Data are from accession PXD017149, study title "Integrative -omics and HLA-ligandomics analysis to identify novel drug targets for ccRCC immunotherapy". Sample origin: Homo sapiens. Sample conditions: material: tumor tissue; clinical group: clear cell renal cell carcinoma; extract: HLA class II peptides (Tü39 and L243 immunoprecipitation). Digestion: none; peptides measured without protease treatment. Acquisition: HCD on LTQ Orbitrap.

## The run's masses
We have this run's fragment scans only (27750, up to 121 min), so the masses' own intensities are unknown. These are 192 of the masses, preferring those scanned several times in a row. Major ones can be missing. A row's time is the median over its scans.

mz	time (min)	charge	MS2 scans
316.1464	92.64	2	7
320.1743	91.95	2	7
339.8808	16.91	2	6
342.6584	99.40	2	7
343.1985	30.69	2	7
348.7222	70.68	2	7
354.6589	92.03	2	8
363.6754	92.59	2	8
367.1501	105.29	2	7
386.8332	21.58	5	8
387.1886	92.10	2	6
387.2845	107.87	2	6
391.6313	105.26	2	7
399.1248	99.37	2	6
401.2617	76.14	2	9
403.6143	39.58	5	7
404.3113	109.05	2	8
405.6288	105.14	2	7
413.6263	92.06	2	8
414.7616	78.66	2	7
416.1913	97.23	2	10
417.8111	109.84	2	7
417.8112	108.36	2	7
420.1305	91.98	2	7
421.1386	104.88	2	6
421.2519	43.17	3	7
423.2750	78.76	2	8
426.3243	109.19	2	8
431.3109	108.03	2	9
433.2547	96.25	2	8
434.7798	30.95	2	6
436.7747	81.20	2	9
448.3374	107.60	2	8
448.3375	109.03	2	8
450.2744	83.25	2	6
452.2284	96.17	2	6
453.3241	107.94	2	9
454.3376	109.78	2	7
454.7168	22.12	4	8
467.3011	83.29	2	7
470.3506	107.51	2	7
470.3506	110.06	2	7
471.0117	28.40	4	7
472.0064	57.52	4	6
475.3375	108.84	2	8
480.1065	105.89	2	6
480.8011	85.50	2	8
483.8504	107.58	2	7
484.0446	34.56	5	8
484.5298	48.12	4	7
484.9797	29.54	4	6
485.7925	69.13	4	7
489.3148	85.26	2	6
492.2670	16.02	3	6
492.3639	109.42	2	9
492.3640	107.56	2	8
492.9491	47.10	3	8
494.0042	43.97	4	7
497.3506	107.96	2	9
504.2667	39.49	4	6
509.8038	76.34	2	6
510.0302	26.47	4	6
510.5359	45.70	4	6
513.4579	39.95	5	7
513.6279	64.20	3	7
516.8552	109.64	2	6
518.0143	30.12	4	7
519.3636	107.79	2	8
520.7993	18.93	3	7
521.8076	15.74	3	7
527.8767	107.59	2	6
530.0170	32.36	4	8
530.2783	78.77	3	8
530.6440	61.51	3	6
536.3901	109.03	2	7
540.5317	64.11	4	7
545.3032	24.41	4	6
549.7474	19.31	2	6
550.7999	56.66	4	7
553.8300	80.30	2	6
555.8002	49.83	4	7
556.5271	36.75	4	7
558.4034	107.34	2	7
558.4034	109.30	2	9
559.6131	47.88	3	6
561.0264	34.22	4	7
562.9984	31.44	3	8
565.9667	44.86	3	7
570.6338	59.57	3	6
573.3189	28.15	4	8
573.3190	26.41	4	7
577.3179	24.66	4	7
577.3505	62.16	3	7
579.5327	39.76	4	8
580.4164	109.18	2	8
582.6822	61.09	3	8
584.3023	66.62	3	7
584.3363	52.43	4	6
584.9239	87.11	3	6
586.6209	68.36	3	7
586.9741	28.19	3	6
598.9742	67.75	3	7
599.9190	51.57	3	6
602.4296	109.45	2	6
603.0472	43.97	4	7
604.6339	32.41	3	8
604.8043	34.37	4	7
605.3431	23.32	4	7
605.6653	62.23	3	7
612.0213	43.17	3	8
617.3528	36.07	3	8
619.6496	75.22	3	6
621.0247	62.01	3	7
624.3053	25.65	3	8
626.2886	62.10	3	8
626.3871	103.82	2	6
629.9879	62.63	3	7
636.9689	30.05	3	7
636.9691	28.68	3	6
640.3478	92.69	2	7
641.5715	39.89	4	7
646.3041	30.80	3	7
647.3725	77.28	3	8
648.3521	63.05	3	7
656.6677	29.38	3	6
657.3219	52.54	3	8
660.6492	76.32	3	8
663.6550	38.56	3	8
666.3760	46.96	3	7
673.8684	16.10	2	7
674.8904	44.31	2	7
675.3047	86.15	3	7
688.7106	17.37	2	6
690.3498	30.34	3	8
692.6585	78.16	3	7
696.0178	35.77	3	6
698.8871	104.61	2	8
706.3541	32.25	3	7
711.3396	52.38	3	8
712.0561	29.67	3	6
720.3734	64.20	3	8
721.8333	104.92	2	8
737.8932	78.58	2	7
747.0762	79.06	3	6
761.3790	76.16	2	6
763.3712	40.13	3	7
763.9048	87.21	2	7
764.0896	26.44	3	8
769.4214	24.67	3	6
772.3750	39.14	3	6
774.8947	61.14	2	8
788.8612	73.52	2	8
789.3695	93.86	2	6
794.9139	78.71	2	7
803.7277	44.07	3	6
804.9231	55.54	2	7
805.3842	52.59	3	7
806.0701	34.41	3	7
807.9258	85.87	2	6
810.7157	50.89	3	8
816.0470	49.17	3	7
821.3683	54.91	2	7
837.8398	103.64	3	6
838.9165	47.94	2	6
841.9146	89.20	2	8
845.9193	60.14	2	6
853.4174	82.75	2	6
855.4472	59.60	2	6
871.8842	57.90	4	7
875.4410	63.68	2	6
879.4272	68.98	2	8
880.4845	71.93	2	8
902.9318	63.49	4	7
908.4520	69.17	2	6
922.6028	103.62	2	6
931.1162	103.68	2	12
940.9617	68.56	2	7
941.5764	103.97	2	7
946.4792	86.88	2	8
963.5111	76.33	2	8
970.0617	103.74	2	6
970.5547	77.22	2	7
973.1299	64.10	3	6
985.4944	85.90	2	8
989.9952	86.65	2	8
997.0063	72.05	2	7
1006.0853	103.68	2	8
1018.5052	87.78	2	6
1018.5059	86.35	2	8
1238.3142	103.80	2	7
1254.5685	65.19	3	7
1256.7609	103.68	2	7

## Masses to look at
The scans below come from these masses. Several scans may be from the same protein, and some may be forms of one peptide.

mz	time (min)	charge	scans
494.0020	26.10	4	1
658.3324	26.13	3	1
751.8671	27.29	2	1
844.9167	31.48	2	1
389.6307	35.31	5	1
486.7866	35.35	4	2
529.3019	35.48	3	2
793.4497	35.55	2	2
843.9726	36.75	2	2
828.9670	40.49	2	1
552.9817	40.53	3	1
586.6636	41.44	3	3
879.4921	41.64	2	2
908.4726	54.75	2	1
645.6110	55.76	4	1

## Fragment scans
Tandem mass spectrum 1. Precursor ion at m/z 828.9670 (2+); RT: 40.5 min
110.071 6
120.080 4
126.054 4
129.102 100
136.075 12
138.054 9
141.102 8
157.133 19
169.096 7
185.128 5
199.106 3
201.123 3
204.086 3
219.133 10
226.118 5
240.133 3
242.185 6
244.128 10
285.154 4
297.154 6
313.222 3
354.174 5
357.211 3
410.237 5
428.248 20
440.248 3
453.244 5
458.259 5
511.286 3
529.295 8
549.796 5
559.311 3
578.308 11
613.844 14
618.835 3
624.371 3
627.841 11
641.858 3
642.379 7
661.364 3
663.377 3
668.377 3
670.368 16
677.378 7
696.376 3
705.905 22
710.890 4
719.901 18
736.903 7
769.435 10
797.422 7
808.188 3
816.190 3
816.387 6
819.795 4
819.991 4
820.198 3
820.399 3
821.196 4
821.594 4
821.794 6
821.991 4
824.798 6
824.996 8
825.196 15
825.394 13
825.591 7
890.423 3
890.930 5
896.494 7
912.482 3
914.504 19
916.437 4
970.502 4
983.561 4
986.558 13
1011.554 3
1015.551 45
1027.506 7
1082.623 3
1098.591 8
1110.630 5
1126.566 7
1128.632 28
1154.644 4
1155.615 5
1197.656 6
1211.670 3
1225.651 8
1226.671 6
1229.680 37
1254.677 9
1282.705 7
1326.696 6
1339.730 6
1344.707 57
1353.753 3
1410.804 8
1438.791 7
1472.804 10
Peak identities: y2 219.133 | y9 914.504 | y10 1015.551 | y11 1128.632 | y12 1229.680 | y13 1344.707 | y14 1472.804 | y14(2+) 736.903 | b2 185.128 | b3 313.222 | b4 428.248 | b5 529.295 | b6 642.379 | b9 986.558 | b11 1154.644 | b12 1282.705 | b12(2+) 641.858 | b13 1339.730 | b13(2+) 670.368 | b14 1438.791 | b14(2+) 719.901 | b15(2+) 769.435 | y2-H2O 201.123 | y4-H2O 357.211 | y9-H2O 896.494 | y11-H2O 1110.630 | y12-H2O 1211.670 | y13-H2O 1326.696 | b4-H2O 410.237 | b5-H2O 511.286 | b6-H2O 624.371 | b13-H2O(2+) 661.364 | b14-H2O(2+) 710.890 | a2 157.133 | a14 1410.804 | internal-PA-CO 141.102 | internal-PA 169.096 | internal-LK 242.185 | internal-KD 244.128 | internal-QGV 285.154 | internal-PAQ 297.154 | internal-PAQG 354.174 | internal-PAQGV 453.244 | internal-LKDT 458.259
Possible identities:
- ALKDTLTSRPAQGVVT | 99%
Protein: Fibronectin (FN1, P02751)

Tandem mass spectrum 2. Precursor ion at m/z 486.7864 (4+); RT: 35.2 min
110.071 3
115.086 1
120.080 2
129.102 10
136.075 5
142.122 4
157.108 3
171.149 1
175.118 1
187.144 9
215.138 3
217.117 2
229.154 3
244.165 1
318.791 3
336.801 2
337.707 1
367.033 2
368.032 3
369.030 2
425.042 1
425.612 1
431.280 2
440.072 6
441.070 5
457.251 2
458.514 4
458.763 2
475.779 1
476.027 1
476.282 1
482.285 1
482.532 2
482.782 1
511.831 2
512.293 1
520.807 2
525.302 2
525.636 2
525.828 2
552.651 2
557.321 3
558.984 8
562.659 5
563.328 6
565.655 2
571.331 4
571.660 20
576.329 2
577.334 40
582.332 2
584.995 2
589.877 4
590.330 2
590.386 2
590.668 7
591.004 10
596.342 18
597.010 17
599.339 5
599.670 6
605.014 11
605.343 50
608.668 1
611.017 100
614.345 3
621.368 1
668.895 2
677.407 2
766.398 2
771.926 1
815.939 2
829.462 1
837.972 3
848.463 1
Peak identities: y1 175.118 | y4 457.251 | y9(2+) 520.807 | y12(2+) 677.407 | y15(3+) 577.334 | y16(3+) 611.017 | y16(4+) 458.514 | b2 215.138 | y1-H2O 157.108 | y9-NH3(2+) 512.293 | y12-NH3(2+) 668.895 | a2 187.144 | a3 244.165 | precursor-H2O(4+) 482.285 | precursor-NH3(4+) 482.532 | imm Y 136.075 | y16(4+) iso1 458.763 | precursor-NH3(4+) iso1 482.782
Possible identities:
- ITGYRLTVGLTRRGQPR | 90%
Protein: Fibronectin (FN1, P02751)

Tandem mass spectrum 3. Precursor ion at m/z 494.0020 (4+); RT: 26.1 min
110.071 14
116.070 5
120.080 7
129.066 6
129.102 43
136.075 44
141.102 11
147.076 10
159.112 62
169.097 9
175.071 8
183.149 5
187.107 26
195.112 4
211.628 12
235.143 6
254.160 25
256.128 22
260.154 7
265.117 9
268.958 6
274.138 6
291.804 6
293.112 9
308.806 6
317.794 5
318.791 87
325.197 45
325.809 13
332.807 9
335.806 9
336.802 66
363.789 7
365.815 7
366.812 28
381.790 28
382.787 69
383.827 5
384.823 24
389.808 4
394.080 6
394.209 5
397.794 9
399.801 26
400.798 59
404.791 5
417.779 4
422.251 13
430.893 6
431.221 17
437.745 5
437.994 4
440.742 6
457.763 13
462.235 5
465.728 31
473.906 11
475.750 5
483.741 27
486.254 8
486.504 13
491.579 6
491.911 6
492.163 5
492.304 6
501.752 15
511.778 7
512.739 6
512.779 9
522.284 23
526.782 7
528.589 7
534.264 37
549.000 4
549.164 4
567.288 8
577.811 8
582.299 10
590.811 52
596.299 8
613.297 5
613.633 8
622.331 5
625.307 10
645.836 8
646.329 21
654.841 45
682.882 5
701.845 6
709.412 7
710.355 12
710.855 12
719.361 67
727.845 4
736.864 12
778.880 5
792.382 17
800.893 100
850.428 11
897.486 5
Peak identities: y1 147.076 | y8(2+) 457.763 | y9(2+) 522.284 | y10(2+) 590.811 | y10(3+) 394.209 | y11(2+) 654.841 | y12(2+) 719.361 | y13(2+) 800.893 | y13(3+) 534.264 | y14(2+) 850.428 | y14(3+) 567.288 | y15(3+) 596.299 | y16(3+) 625.307 | b2 187.107 | b3 274.138 | y1-H2O 129.066 | y6-NH3 709.412 | y8-NH3 897.486 | y10-NH3(2+) 582.299 | y11-H2O(2+) 645.836 | y11-NH3(2+) 646.329 | y12-H2O(2+) 710.355 | y12-NH3(2+) 710.855 | y13-NH3(2+) 792.382 | b2-H2O 169.097 | b3-H2O 256.128 | a2 159.112 | internal-SS 175.071 | internal-YE-CO 265.117 | internal-YE 293.112 | imm H 110.071 | imm Y 136.075
Possible identities:
- VSSVYEQHESTPLRGRQ | 99%
Protein: Fibronectin (FN1, P02751)

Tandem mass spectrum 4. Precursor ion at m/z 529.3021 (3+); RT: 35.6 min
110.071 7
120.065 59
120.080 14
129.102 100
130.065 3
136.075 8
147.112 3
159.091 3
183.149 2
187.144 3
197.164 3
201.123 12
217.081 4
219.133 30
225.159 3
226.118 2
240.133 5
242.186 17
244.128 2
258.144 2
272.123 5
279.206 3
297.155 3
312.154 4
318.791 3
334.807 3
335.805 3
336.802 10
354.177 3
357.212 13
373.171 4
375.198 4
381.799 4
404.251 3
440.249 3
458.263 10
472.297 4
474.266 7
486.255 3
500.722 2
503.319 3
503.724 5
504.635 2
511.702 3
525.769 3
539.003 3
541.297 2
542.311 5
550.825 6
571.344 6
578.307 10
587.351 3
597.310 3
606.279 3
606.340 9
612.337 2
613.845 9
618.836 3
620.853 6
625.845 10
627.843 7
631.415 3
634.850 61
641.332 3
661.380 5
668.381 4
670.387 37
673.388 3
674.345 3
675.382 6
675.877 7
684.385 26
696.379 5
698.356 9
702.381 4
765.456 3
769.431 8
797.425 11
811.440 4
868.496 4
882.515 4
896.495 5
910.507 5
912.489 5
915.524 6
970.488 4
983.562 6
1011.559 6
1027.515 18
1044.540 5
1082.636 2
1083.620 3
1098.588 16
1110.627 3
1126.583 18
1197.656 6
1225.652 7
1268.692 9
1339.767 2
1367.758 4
Compared with scan 1, this peptide measures about 71.03 Da lighter. Shared peaks include scan 1's y2. Moved by the same mass: that scan's b3 to 242.186 (b2 here), b4 to 357.212 (b3 here), b5 to 458.263 (b4 here), b6 to 571.344 (b5 here), b9 to 915.524 (b8 here).
Peak identities: y1 120.065 | y2 219.133 | b2 242.186 | b3 357.212 | b4 458.263 | b5 571.344 | b8 915.524 | b10 1083.620 | b10(2+) 542.311 | b11(2+) 606.340 | b12 1268.692 | b12(2+) 634.850 | b13 1367.758 | b13(2+) 684.385 | y2-H2O 201.123 | y5-NH3 486.255 | y9-H2O 896.495 | y11-H2O 1110.627 | b2-NH3 225.159 | b4-H2O 440.249 | b12-H2O(2+) 625.845 | b13-H2O(2+) 675.382 | b13-NH3(2+) 675.877 | a13 1339.767 | internal-PAQ 297.155 | internal-PAQG 354.177
Possible identities:
- LKDTLTSRPAQGVVT | 99%
Protein: Fibronectin (FN1, P02751)

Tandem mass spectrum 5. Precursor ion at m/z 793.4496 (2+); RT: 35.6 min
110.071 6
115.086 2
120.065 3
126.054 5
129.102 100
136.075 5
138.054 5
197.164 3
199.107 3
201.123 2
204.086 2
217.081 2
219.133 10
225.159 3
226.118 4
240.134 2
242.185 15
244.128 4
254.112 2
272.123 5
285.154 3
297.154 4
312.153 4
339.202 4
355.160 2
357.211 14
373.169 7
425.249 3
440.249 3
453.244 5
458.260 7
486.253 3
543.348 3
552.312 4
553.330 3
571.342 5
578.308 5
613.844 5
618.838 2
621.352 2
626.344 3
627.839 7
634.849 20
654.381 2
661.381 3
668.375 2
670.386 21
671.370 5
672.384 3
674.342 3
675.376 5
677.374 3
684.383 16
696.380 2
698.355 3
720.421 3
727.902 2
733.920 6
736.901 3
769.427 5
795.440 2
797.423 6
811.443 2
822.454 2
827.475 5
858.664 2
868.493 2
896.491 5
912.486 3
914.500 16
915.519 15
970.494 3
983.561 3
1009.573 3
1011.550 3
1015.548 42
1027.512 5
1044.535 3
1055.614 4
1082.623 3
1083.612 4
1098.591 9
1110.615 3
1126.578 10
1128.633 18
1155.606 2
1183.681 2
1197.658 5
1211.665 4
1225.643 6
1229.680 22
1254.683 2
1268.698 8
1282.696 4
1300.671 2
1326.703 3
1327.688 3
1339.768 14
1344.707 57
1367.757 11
Same neutral mass as scan 4, at another charge and at about the same time. The peaks in common include that scan's b8, b10, b12, b12(2+), b13, b13(2+), y1 and y2.
Peak identities: y1 120.065 | y2 219.133 | y7 671.370 | y8 827.475 | y9 914.500 | y10 1015.548 | y11 1128.633 | y12 1229.680 | y13 1344.707 | y14(2+) 736.901 | b2 242.185 | b3 357.211 | b4 458.260 | b5 571.342 | b6 672.384 | b8 915.519 | b10 1083.612 | b11 1211.665 | b12 1268.698 | b12(2+) 634.849 | b13 1367.757 | b13(2+) 684.383 | b14(2+) 733.920 | y2-H2O 201.123 | y5-NH3 486.253 | y9-H2O 896.491 | y11-H2O 1110.615 | y13-H2O 1326.703 | y13-NH3 1327.688 | y14-H2O(2+) 727.902 | b2-NH3 225.159 | b3-H2O 339.202 | b4-H2O 440.249 | b5-H2O 553.330 | b6-H2O 654.381 | b13-H2O(2+) 675.376 | a5 543.348 | a10 1055.614 | a11 1183.681 | a13 1339.768 | internal-DT 217.081 | internal-KD 244.128 | internal-QGV 285.154 | internal-PAQ 297.154 | internal-PAQGV 453.244 | internal-PAQGVV 552.312
Possible identities:
- LKDTLTSRPAQGVVT | 99%
Protein: Fibronectin (FN1, P02751)

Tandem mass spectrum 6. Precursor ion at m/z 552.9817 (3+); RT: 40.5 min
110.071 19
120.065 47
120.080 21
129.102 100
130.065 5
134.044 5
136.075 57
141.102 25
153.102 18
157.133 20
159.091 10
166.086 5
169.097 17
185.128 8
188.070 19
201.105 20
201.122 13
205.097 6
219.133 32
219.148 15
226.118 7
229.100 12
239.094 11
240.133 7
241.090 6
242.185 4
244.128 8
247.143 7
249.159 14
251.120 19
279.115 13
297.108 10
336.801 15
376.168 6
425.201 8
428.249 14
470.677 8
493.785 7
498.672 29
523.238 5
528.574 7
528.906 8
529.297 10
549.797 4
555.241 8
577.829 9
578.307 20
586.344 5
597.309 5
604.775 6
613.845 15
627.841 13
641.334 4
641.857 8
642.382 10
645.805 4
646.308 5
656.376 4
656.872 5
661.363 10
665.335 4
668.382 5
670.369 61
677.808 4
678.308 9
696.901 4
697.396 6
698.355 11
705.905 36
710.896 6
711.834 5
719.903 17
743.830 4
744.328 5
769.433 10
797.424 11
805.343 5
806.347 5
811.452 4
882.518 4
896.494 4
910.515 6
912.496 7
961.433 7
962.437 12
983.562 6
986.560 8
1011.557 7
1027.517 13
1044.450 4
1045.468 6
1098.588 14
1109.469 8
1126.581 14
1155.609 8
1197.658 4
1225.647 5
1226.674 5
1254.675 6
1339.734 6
The same neutral mass as scan 1, in a different charge state and at about the same time. The peaks in common include scan 1's b6, b9, b12(2+), b13, b13(2+), b14(2+), b15(2+) and y2.
Peak identities: y1 120.065 | y2 219.133 | b2 185.128 | b4 428.249 | b5 529.297 | b6 642.382 | b9 986.560 | b9(2+) 493.785 | b11(2+) 577.829 | b12(2+) 641.857 | b13 1339.734 | b13(2+) 670.369 | b14(2+) 719.903 | b15(2+) 769.433 | y2-H2O 201.122 | y9-H2O 896.494 | b13-H2O(2+) 661.363 | b14-H2O(2+) 710.896 | a2 157.133
Possible identities:
- ALKDTLTSRPAQGVVT | 99%
Protein: Fibronectin (FN1, P02751)

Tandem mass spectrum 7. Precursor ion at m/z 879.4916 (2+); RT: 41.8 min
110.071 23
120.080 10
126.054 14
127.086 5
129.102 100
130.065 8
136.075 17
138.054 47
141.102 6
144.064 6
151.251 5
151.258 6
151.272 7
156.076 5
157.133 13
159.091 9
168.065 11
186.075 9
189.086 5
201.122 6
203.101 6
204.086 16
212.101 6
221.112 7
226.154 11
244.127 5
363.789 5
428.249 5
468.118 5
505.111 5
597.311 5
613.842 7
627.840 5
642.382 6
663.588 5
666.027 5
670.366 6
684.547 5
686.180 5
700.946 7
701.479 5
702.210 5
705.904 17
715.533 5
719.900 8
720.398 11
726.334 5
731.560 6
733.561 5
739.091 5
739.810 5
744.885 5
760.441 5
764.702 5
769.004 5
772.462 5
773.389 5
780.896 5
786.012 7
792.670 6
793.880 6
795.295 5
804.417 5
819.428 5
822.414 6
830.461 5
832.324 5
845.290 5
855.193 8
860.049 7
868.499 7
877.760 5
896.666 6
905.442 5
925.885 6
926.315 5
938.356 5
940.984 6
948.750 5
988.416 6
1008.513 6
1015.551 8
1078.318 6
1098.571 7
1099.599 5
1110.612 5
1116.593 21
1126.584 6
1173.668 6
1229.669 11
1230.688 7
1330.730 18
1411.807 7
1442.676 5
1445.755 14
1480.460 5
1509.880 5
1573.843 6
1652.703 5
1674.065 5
Relative to scan 6, this peptide measures about 101.05 Da heavier. The peaks in common include scan 6's b4, b6, b13(2+) and b14(2+). Moved by the same mass: that scan's y1 to 221.112 (y2 here).
Peak identities: y2 221.112 | y10 1015.551 | y11 1116.593 | y12 1229.669 | y13 1330.730 | y14 1445.755 | y15 1573.843 | b4 428.249 | b6 642.382 | b8 830.461 | b13(2+) 670.366 | b14(2+) 719.900 | y2-H2O 203.101 | y11-H2O 1098.571 | b15-H2O(2+) 760.441 | a2 157.133 | b14(2+) iso1 720.398
Possible identities:
- ALKDTLTSRPAQGVVTT | 99%
Protein: Fibronectin (FN1, P02751)

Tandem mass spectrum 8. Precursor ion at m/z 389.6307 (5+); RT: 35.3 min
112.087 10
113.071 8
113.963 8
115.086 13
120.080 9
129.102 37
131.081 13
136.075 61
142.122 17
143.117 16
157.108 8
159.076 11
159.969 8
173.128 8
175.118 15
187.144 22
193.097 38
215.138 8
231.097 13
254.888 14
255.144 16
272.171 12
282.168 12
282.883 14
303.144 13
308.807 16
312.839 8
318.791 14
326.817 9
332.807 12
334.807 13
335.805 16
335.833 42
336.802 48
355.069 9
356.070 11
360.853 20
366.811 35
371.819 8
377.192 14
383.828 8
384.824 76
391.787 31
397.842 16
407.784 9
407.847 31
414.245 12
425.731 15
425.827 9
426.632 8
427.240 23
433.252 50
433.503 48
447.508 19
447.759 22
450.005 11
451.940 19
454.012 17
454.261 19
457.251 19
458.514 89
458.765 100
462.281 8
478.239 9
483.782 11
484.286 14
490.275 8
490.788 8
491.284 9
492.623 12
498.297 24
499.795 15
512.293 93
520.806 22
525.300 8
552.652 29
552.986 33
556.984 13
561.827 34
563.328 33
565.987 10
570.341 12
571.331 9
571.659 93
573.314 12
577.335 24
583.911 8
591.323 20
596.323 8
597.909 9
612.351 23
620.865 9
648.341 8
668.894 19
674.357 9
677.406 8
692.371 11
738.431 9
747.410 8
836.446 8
Same neutral mass as scan 2, in a different charge state and at about the same time. Recurring here: scan 2's b2, y1, y4, y9(2+), y12(2+) and y15(3+).
Peak identities: y1 175.118 | y2 272.171 | y4 457.251 | y9(2+) 520.806 | y10(2+) 570.341 | y11(2+) 620.865 | y11(3+) 414.245 | y12(2+) 677.406 | y12(3+) 451.940 | y15(3+) 577.335 | b2 215.138 | b5 591.323 | y1-H2O 157.108 | y2-NH3 255.144 | y5-NH3 596.323 | y7-NH3(2+) 427.240 | y8-NH3(2+) 483.782 | y9-NH3(2+) 512.293 | y10-NH3(2+) 561.827 | y11-NH3(2+) 612.351 | y12-NH3(2+) 668.894 | b5-H2O 573.314 | a2 187.144 | a5 563.328 | internal-GYR 377.192 | internal-YRL 433.252 | internal-TGYR 478.239 | internal-GYRL 490.275 | imm R-NH3 112.087 | imm Y 136.075
Possible identities:
- ITGYRLTVGLTRRGQPR | 99%
Protein: Fibronectin (FN1, P02751)

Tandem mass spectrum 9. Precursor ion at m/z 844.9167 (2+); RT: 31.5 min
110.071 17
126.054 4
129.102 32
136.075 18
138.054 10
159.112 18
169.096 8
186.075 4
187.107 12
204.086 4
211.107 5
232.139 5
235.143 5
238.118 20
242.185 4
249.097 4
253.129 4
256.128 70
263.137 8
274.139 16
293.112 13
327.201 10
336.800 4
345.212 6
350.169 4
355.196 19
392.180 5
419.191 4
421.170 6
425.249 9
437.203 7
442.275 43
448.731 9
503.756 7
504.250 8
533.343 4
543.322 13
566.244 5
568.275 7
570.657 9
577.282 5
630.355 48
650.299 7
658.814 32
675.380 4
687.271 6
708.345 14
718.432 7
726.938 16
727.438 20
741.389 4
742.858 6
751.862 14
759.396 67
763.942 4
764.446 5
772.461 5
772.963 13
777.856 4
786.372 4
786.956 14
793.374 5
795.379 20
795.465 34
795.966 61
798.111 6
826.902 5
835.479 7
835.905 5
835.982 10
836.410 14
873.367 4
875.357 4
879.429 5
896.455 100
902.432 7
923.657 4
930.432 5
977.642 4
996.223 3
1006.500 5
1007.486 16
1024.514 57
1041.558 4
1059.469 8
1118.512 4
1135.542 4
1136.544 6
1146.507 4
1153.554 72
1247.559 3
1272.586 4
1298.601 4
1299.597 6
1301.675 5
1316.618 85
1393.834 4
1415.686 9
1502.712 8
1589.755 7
Relative to scan 3, this peptide measures about 284.16 Da lighter. The peaks in common include scan 3's b2 and b3. Shifted by that mass, divided by the ion's charge: scan 3's y10(2+) to 448.731 (y8(2+) here), y12(2+) to 577.282 (y10(2+) here), y13(2+) to 658.814 (y11(2+) here), y14(2+) to 708.345 (y12(2+) here).
Peak identities: y2 232.139 | y4 442.275 | y5 543.322 | y6 630.355 | y7 759.396 | y8 896.455 | y8(2+) 448.731 | y9 1024.514 | y10 1153.554 | y10(2+) 577.282 | y11 1316.618 | y11(2+) 658.814 | y12 1415.686 | y12(2+) 708.345 | y13 1502.712 | y13(2+) 751.862 | y14 1589.755 | y14(2+) 795.379 | b2 187.107 | b3 274.139 | b7 793.374 | b8 930.432 | b9 1059.469 | b10 1146.507 | b11 1247.559 | y4-NH3 425.249 | y7-H2O 741.389 | y8-NH3 879.429 | y9-H2O 1006.500 | y9-NH3 1007.486 | y9-H2O(2+) 503.756 | y9-NH3(2+) 504.250 | y10-H2O 1135.542 | y10-H2O(2+) 568.275 | y11-H2O 1298.601 | y11-NH3 1299.597 | y11-NH3(2+) 650.299 | y13-H2O(2+) 742.858 | y14-H2O(2+) 786.372 | b2-H2O 169.096 | b3-H2O 256.128 | b4-H2O 355.196 | a2 159.112 | a8 902.432 | a10 1118.512 | precursor-H2O(2+) 835.905 | internal-VY-CO 235.143 | internal-VY 263.137 | internal-YE 293.112 | internal-SVY 350.169 | internal-VYE 392.180 | internal-YEQ 421.170 | internal-SSVY 437.203 | imm H 110.071 | imm Y 136.075
Possible identities:
- VSSVYEQHESTPLRG | 99%
Protein: Fibronectin (FN1, P02751)

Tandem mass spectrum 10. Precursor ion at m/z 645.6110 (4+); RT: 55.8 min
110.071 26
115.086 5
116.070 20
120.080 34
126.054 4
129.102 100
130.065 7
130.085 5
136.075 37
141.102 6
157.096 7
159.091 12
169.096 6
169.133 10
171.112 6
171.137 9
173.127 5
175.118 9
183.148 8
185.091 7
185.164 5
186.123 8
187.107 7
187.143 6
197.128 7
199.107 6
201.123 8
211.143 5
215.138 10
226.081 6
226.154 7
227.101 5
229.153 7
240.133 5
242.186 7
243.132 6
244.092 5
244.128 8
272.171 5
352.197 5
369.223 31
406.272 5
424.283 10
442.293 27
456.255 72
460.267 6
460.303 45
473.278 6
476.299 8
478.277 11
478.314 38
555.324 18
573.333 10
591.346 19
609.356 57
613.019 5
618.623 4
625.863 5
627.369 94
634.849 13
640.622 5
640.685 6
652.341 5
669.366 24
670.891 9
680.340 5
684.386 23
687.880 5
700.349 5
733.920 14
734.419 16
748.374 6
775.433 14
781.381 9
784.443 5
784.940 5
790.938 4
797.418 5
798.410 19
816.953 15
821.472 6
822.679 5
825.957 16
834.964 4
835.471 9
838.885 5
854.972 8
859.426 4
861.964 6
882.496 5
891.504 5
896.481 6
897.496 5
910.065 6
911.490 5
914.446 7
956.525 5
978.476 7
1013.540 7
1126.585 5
Relative to scan 5, the neutral mass is about 993.53 Da heavier. The peaks in common include that scan's b2, b12(2+), b13(2+) and b14(2+).
Peak identities: y1 175.118 | y2 272.171 | y3 369.223 | y4 456.255 | y5 555.324 | y6 669.366 | y7 798.410 | y8 911.490 | b2 242.186 | b12(2+) 634.849 | b13(2+) 684.386 | b14(2+) 733.920 | b15(2+) 784.443 | b16(2+) 834.964 | b17(2+) 891.504 | y3-NH3 352.197 | y6-NH3 652.341 | y7-NH3 781.381 | b15-H2O(2+) 775.433 | b16-H2O(2+) 825.957 | b17-H2O(2+) 882.496 | b14(2+) iso1 734.419 | b15(2+) iso1 784.940
Possible identities:
- LKDTLTSRPAQGVVTTLENVSPPR | 99%
Protein: Fibronectin (FN1, P02751)

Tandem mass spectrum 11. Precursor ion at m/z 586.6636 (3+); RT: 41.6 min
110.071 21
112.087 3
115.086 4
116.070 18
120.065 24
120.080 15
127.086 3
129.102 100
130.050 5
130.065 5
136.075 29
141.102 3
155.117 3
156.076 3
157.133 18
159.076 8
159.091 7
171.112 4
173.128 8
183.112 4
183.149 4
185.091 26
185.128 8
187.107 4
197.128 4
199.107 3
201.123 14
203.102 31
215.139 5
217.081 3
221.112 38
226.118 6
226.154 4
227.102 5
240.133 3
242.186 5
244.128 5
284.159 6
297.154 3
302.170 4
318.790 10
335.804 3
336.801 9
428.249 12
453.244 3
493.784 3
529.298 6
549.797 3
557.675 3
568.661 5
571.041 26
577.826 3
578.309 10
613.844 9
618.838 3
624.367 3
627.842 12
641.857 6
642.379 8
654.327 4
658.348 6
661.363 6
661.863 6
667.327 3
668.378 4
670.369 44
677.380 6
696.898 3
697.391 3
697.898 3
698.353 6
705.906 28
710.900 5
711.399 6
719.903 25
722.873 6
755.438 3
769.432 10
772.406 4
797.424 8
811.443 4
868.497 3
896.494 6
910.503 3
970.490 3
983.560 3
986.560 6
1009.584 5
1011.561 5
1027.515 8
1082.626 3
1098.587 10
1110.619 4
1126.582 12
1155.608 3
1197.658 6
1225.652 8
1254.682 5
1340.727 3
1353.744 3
Same neutral mass as scan 7, in a different charge state and at about the same time. The peaks in common include that scan's b4, b6, b13(2+), b14(2+) and y2.
Peak identities: y1 120.065 | y2 221.112 | b2 185.128 | b4 428.249 | b5 529.298 | b6 642.379 | b9 986.560 | b9(2+) 493.784 | b11(2+) 577.826 | b12(2+) 641.857 | b13(2+) 670.369 | b14(2+) 719.903 | b15(2+) 769.432 | y2-H2O 203.102 | y3-H2O 302.170 | y9-H2O 910.503 | y11-H2O 1098.587 | y11-H2O(2+) 549.797 | b6-H2O 624.367 | b13-H2O(2+) 661.363 | b14-H2O(2+) 710.900 | b16-NH3(2+) 811.443 | a2 157.133 | internal-PAQ 297.154 | internal-PAQGV 453.244 | imm R-NH3 112.087 | b13-H2O(2+) iso1 661.863 | b14-H2O(2+) iso1 711.399
Possible identities:
- ALKDTLTSRPAQGVVTT | 99%
Protein: Fibronectin (FN1, P02751)

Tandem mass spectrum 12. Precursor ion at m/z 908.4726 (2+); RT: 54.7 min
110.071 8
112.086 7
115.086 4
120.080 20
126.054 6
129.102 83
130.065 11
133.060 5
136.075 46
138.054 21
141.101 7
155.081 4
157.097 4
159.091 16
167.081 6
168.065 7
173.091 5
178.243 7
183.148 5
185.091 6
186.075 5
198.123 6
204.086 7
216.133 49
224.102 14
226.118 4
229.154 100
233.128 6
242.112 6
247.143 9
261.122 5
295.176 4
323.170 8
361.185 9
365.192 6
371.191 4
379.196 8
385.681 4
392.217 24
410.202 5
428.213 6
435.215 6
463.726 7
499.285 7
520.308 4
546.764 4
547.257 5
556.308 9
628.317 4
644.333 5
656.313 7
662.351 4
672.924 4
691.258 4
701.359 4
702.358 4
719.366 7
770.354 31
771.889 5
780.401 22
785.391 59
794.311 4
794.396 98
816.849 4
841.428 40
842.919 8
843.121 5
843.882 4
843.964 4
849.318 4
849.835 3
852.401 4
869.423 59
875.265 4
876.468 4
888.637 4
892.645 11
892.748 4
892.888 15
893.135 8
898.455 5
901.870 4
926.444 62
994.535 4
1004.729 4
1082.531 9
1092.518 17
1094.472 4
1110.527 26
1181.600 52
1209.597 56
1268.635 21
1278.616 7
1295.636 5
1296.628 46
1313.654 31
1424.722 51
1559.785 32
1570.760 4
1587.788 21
Peak identities: y2 229.154 | y3 392.217 | y4 520.308 | y12(2+) 662.351 | b3 365.192 | b5 656.313 | b6 770.354 | b7 869.423 | b8 926.444 | b8(2+) 463.726 | b10 1110.527 | b11 1209.597 | b12 1296.628 | b13 1424.722 | b14 1587.788 | b14(2+) 794.396 | b15(2+) 842.919 | b7-NH3 852.401 | b10-H2O 1092.518 | b10-H2O(2+) 546.764 | b10-NH3(2+) 547.257 | b12-H2O 1278.616 | b14-NH3 1570.760 | b14-H2O(2+) 785.391 | a5 628.317 | a7 841.428 | a8 898.455 | a10 1082.531 | a11 1181.600 | a12 1268.635 | a14 1559.785 | internal-VG-CO 129.102 | internal-GP 155.081 | internal-VG 157.097 | internal-PS-H2O 167.081 | internal-PS 185.091 | internal-SK-H2O 198.123 | internal-SK 216.133 | internal-GPS-H2O 224.102 | internal-YP-CO 233.128 | internal-GPS 242.112 | internal-YP 261.122 | internal-SKY-H2O 361.185 | internal-PSVS 371.191 | internal-SKY 379.196 | internal-PSVSK 499.285 | imm R-NH3 112.086 | imm Y 136.075
Possible identities:
- (-17.03)-QPRQYNVGPSVSKYPL | 99%
Protein: Fibronectin (FN1, P02751)

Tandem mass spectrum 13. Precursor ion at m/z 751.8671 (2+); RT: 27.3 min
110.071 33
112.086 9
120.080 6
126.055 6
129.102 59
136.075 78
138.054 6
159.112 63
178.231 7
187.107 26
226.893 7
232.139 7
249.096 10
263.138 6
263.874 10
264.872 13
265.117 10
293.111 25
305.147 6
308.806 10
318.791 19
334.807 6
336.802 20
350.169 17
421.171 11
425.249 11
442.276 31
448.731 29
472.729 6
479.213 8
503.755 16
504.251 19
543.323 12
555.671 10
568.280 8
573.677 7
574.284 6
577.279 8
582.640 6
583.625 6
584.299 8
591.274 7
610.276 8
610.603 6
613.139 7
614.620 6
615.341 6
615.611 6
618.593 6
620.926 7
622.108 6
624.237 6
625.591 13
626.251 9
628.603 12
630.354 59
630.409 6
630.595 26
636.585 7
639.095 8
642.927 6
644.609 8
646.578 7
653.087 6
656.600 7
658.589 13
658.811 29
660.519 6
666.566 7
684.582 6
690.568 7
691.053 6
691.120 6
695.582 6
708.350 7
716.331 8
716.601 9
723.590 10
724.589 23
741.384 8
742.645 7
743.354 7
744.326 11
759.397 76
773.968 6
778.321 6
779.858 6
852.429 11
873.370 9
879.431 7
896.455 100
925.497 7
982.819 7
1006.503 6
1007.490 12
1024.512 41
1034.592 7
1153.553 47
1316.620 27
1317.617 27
Compared with scan 9, the neutral mass is about 186.10 Da lighter. The peaks in common include that scan's y8, y8(2+), y9, y10, y10(2+), y11, y11(2+) and y12(2+). Moved by the same mass: that scan's b8 to 744.326 (b6 here), b9 to 873.370 (b7 here).
Peak identities: y2 232.139 | y4 442.276 | y5 543.323 | y6 630.354 | y7 759.397 | y8 896.455 | y8(2+) 448.731 | y9 1024.512 | y10 1153.553 | y10(2+) 577.279 | y11 1316.620 | y11(2+) 658.811 | y12(2+) 708.350 | b2 187.107 | b3 350.169 | b4 479.213 | b6 744.326 | b7 873.370 | y4-NH3 425.249 | y7-H2O 741.384 | y8-NH3 879.431 | y9-H2O 1006.503 | y9-NH3 1007.490 | y9-H2O(2+) 503.755 | y9-NH3(2+) 504.251 | y10-H2O(2+) 568.280 | a2 159.112 | a6 716.331 | precursor-NH3(2+) 743.354 | internal-VY 263.138 | internal-YE-CO 265.117 | internal-YE 293.111 | internal-YEQ 421.171 | imm H 110.071 | imm R-NH3 112.086 | imm Y 136.075 | y11 iso1 1317.617
Possible identities:
- SVYEQHESTPLRG | 99%
Protein: Fibronectin (FN1, P02751)

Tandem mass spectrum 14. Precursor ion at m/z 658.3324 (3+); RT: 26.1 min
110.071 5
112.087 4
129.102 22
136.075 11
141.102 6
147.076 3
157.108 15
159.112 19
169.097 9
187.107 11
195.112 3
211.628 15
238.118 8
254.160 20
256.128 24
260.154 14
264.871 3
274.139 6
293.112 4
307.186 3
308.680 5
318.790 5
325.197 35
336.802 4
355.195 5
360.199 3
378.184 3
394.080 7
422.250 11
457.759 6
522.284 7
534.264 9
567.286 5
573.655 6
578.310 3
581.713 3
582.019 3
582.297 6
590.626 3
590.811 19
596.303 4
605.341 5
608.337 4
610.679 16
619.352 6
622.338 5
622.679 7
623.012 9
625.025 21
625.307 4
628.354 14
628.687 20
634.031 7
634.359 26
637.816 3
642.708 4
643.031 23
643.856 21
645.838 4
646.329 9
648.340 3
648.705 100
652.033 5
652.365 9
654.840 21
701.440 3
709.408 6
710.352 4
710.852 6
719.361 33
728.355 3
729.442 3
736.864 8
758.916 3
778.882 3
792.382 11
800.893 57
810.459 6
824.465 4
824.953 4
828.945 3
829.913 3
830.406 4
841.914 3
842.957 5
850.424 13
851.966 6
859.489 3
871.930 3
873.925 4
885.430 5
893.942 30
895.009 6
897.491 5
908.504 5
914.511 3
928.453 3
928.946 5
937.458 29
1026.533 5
Same neutral mass as scan 3, in a different charge state and at about the same time. Recurring here: that scan's y9(2+), y10(2+), y11(2+), y12(2+), y13(2+), y14(2+), y14(3+) and y16(3+).
Peak identities: y1 147.076 | y3 360.199 | y8 914.511 | y8(2+) 457.759 | y9(2+) 522.284 | y10(2+) 590.811 | y11(2+) 654.840 | y12(2+) 719.361 | y13(2+) 800.893 | y14(2+) 850.424 | y14(3+) 567.286 | y15(2+) 893.942 | y16(2+) 937.458 | y16(3+) 625.307 | b2 187.107 | b3 274.139 | y6-NH3 709.408 | y7-NH3 810.459 | y8-NH3 897.491 | y9-NH3 1026.533 | y10-NH3(2+) 582.297 | y11-H2O(2+) 645.838 | y11-NH3(2+) 646.329 | y12-H2O(2+) 710.352 | y12-NH3(2+) 710.852 | y13-NH3(2+) 792.382 | y14-NH3(2+) 841.914 | y15-NH3(2+) 885.430 | y16-H2O(2+) 928.453 | y16-NH3(2+) 928.946 | b2-H2O 169.097 | b3-H2O 256.128 | b4-H2O 355.195 | a2 159.112 | imm H 110.071 | imm R-NH3 112.087 | imm Y 136.075
Possible identities:
- VSSVYEQHESTPLRGRQ | 99%
Protein: Fibronectin (FN1, P02751)

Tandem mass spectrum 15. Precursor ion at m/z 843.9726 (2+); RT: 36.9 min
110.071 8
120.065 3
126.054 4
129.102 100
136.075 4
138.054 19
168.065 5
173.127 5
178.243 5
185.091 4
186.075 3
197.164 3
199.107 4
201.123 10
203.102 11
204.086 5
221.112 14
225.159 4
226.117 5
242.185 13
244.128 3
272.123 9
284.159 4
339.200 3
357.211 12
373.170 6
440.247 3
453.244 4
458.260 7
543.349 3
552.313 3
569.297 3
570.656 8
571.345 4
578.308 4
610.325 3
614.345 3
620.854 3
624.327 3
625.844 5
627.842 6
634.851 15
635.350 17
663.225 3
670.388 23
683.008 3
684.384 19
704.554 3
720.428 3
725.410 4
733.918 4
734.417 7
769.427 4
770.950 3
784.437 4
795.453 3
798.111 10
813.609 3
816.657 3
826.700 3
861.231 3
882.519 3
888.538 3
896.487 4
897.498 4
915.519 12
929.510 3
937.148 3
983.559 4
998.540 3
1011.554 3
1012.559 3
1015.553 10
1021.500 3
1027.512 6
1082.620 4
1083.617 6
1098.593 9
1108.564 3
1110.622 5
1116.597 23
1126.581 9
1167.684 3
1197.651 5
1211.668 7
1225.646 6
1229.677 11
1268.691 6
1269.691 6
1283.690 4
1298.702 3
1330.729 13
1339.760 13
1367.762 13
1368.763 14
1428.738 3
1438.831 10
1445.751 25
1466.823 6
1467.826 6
Relative to scan 7, this peptide measures about 71.04 Da lighter. Recurring here: scan 7's y2, y10, y11, y12, y13 and y14. Moved by the same mass, divided by the ion's charge: that scan's b4 to 357.211 (b3 here), b6 to 571.345 (b5 here), b13(2+) to 634.851 (b12(2+) here), b14(2+) to 684.384 (b13(2+) here).
Peak identities: y1 120.065 | y2 221.112 | y10 1015.553 | y11 1116.597 | y12 1229.677 | y13 1330.729 | y14 1445.751 | b2 242.185 | b3 357.211 | b4 458.260 | b5 571.345 | b8 915.519 | b10 1083.617 | b11 1211.668 | b12 1268.691 | b12(2+) 634.851 | b13 1367.762 | b13(2+) 684.384 | b14 1466.823 | b14(2+) 733.918 | b15(2+) 784.437 | y2-H2O 203.102 | y11-H2O 1098.593 | y14-NH3 1428.738 | b2-NH3 225.159 | b3-H2O 339.200 | b4-H2O 440.247 | b12-H2O(2+) 625.844 | b14-NH3(2+) 725.410 | a5 543.349 | a13 1339.760 | a14 1438.831 | internal-PAQGV 453.244 | internal-PAQGVV 552.313 | b12(2+) iso1 635.350 | b14(2+) iso1 734.417 | b12 iso1 1269.691 | b13 iso1 1368.763 | b14 iso1 1467.826
Possible identities:
- LKDTLTSRPAQGVVTT | 99%
Protein: Fibronectin (FN1, P02751)

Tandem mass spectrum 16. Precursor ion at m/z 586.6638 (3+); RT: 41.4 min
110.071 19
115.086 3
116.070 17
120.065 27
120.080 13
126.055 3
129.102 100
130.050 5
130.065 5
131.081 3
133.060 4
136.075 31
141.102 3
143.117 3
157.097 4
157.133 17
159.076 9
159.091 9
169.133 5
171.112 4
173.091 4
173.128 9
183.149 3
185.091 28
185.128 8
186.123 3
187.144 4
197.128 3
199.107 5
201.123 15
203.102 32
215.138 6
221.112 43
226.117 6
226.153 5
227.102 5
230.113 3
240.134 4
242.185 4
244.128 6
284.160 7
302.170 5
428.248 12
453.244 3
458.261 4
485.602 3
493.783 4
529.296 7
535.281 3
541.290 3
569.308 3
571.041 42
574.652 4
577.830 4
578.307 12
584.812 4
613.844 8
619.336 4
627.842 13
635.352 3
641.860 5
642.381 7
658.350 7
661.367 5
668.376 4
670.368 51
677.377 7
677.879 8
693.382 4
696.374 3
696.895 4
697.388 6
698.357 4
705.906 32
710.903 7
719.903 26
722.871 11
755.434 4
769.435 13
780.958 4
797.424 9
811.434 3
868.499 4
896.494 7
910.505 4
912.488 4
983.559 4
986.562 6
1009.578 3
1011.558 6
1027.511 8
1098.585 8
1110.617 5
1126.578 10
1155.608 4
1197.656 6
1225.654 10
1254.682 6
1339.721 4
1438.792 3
The same precursor as scan 11 and at about the same time. Recurring here: that scan's b9(2+), b11(2+), b12(2+), b13(2+), b14(2+), b15(2+), y1 and y2.
Peak identities: y1 120.065 | y2 221.112 | b2 185.128 | b4 428.248 | b5 529.296 | b6 642.381 | b9 986.562 | b9(2+) 493.783 | b11(2+) 577.830 | b12(2+) 641.860 | b13 1339.721 | b13(2+) 670.368 | b14 1438.792 | b14(2+) 719.903 | b15(2+) 769.435 | y2-H2O 203.102 | y3-H2O 302.170 | y5-H2O 458.261 | y9-H2O 910.505 | y11-H2O 1098.585 | b11-NH3(2+) 569.308 | b13-H2O(2+) 661.367 | b14-H2O(2+) 710.903 | a2 157.133 | internal-PAQGV 453.244
Possible identities:
- ALKDTLTSRPAQGVVTT | 99%
Protein: Fibronectin (FN1, P02751)

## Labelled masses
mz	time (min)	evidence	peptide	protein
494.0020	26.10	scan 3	VSSVYEQHESTPLRGRQ	FN1
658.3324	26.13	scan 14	VSSVYEQHESTPLRGRQ	FN1
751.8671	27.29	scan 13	SVYEQHESTPLRG	FN1
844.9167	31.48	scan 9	VSSVYEQHESTPLRG	FN1
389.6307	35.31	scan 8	ITGYRLTVGLTRRGQPR	FN1
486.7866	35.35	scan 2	ITGYRLTVGLTRRGQPR	FN1
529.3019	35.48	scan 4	LKDTLTSRPAQGVVT	FN1
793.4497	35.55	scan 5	LKDTLTSRPAQGVVT	FN1
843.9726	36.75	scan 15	LKDTLTSRPAQGVVTT	FN1
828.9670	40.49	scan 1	ALKDTLTSRPAQGVVT	FN1
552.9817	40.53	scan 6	ALKDTLTSRPAQGVVT	FN1
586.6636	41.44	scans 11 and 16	ALKDTLTSRPAQGVVTT	FN1
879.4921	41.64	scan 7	ALKDTLTSRPAQGVVTT	FN1
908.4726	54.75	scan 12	(-17.03)-QPRQYNVGPSVSKYPL	FN1
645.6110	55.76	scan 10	LKDTLTSRPAQGVVTTLENVSPPR	FN1

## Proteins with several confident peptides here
- Scans 1, 2, 3, 4, 5, 6, 7, 8, 9, 10, 11, 12, 13, 14, 15 and 16: 10 peptides of Fibronectin (FN1, P02751). These scans cover residues 1024-1053, 1429-1445 and 1885-1909 of its 2477 residues.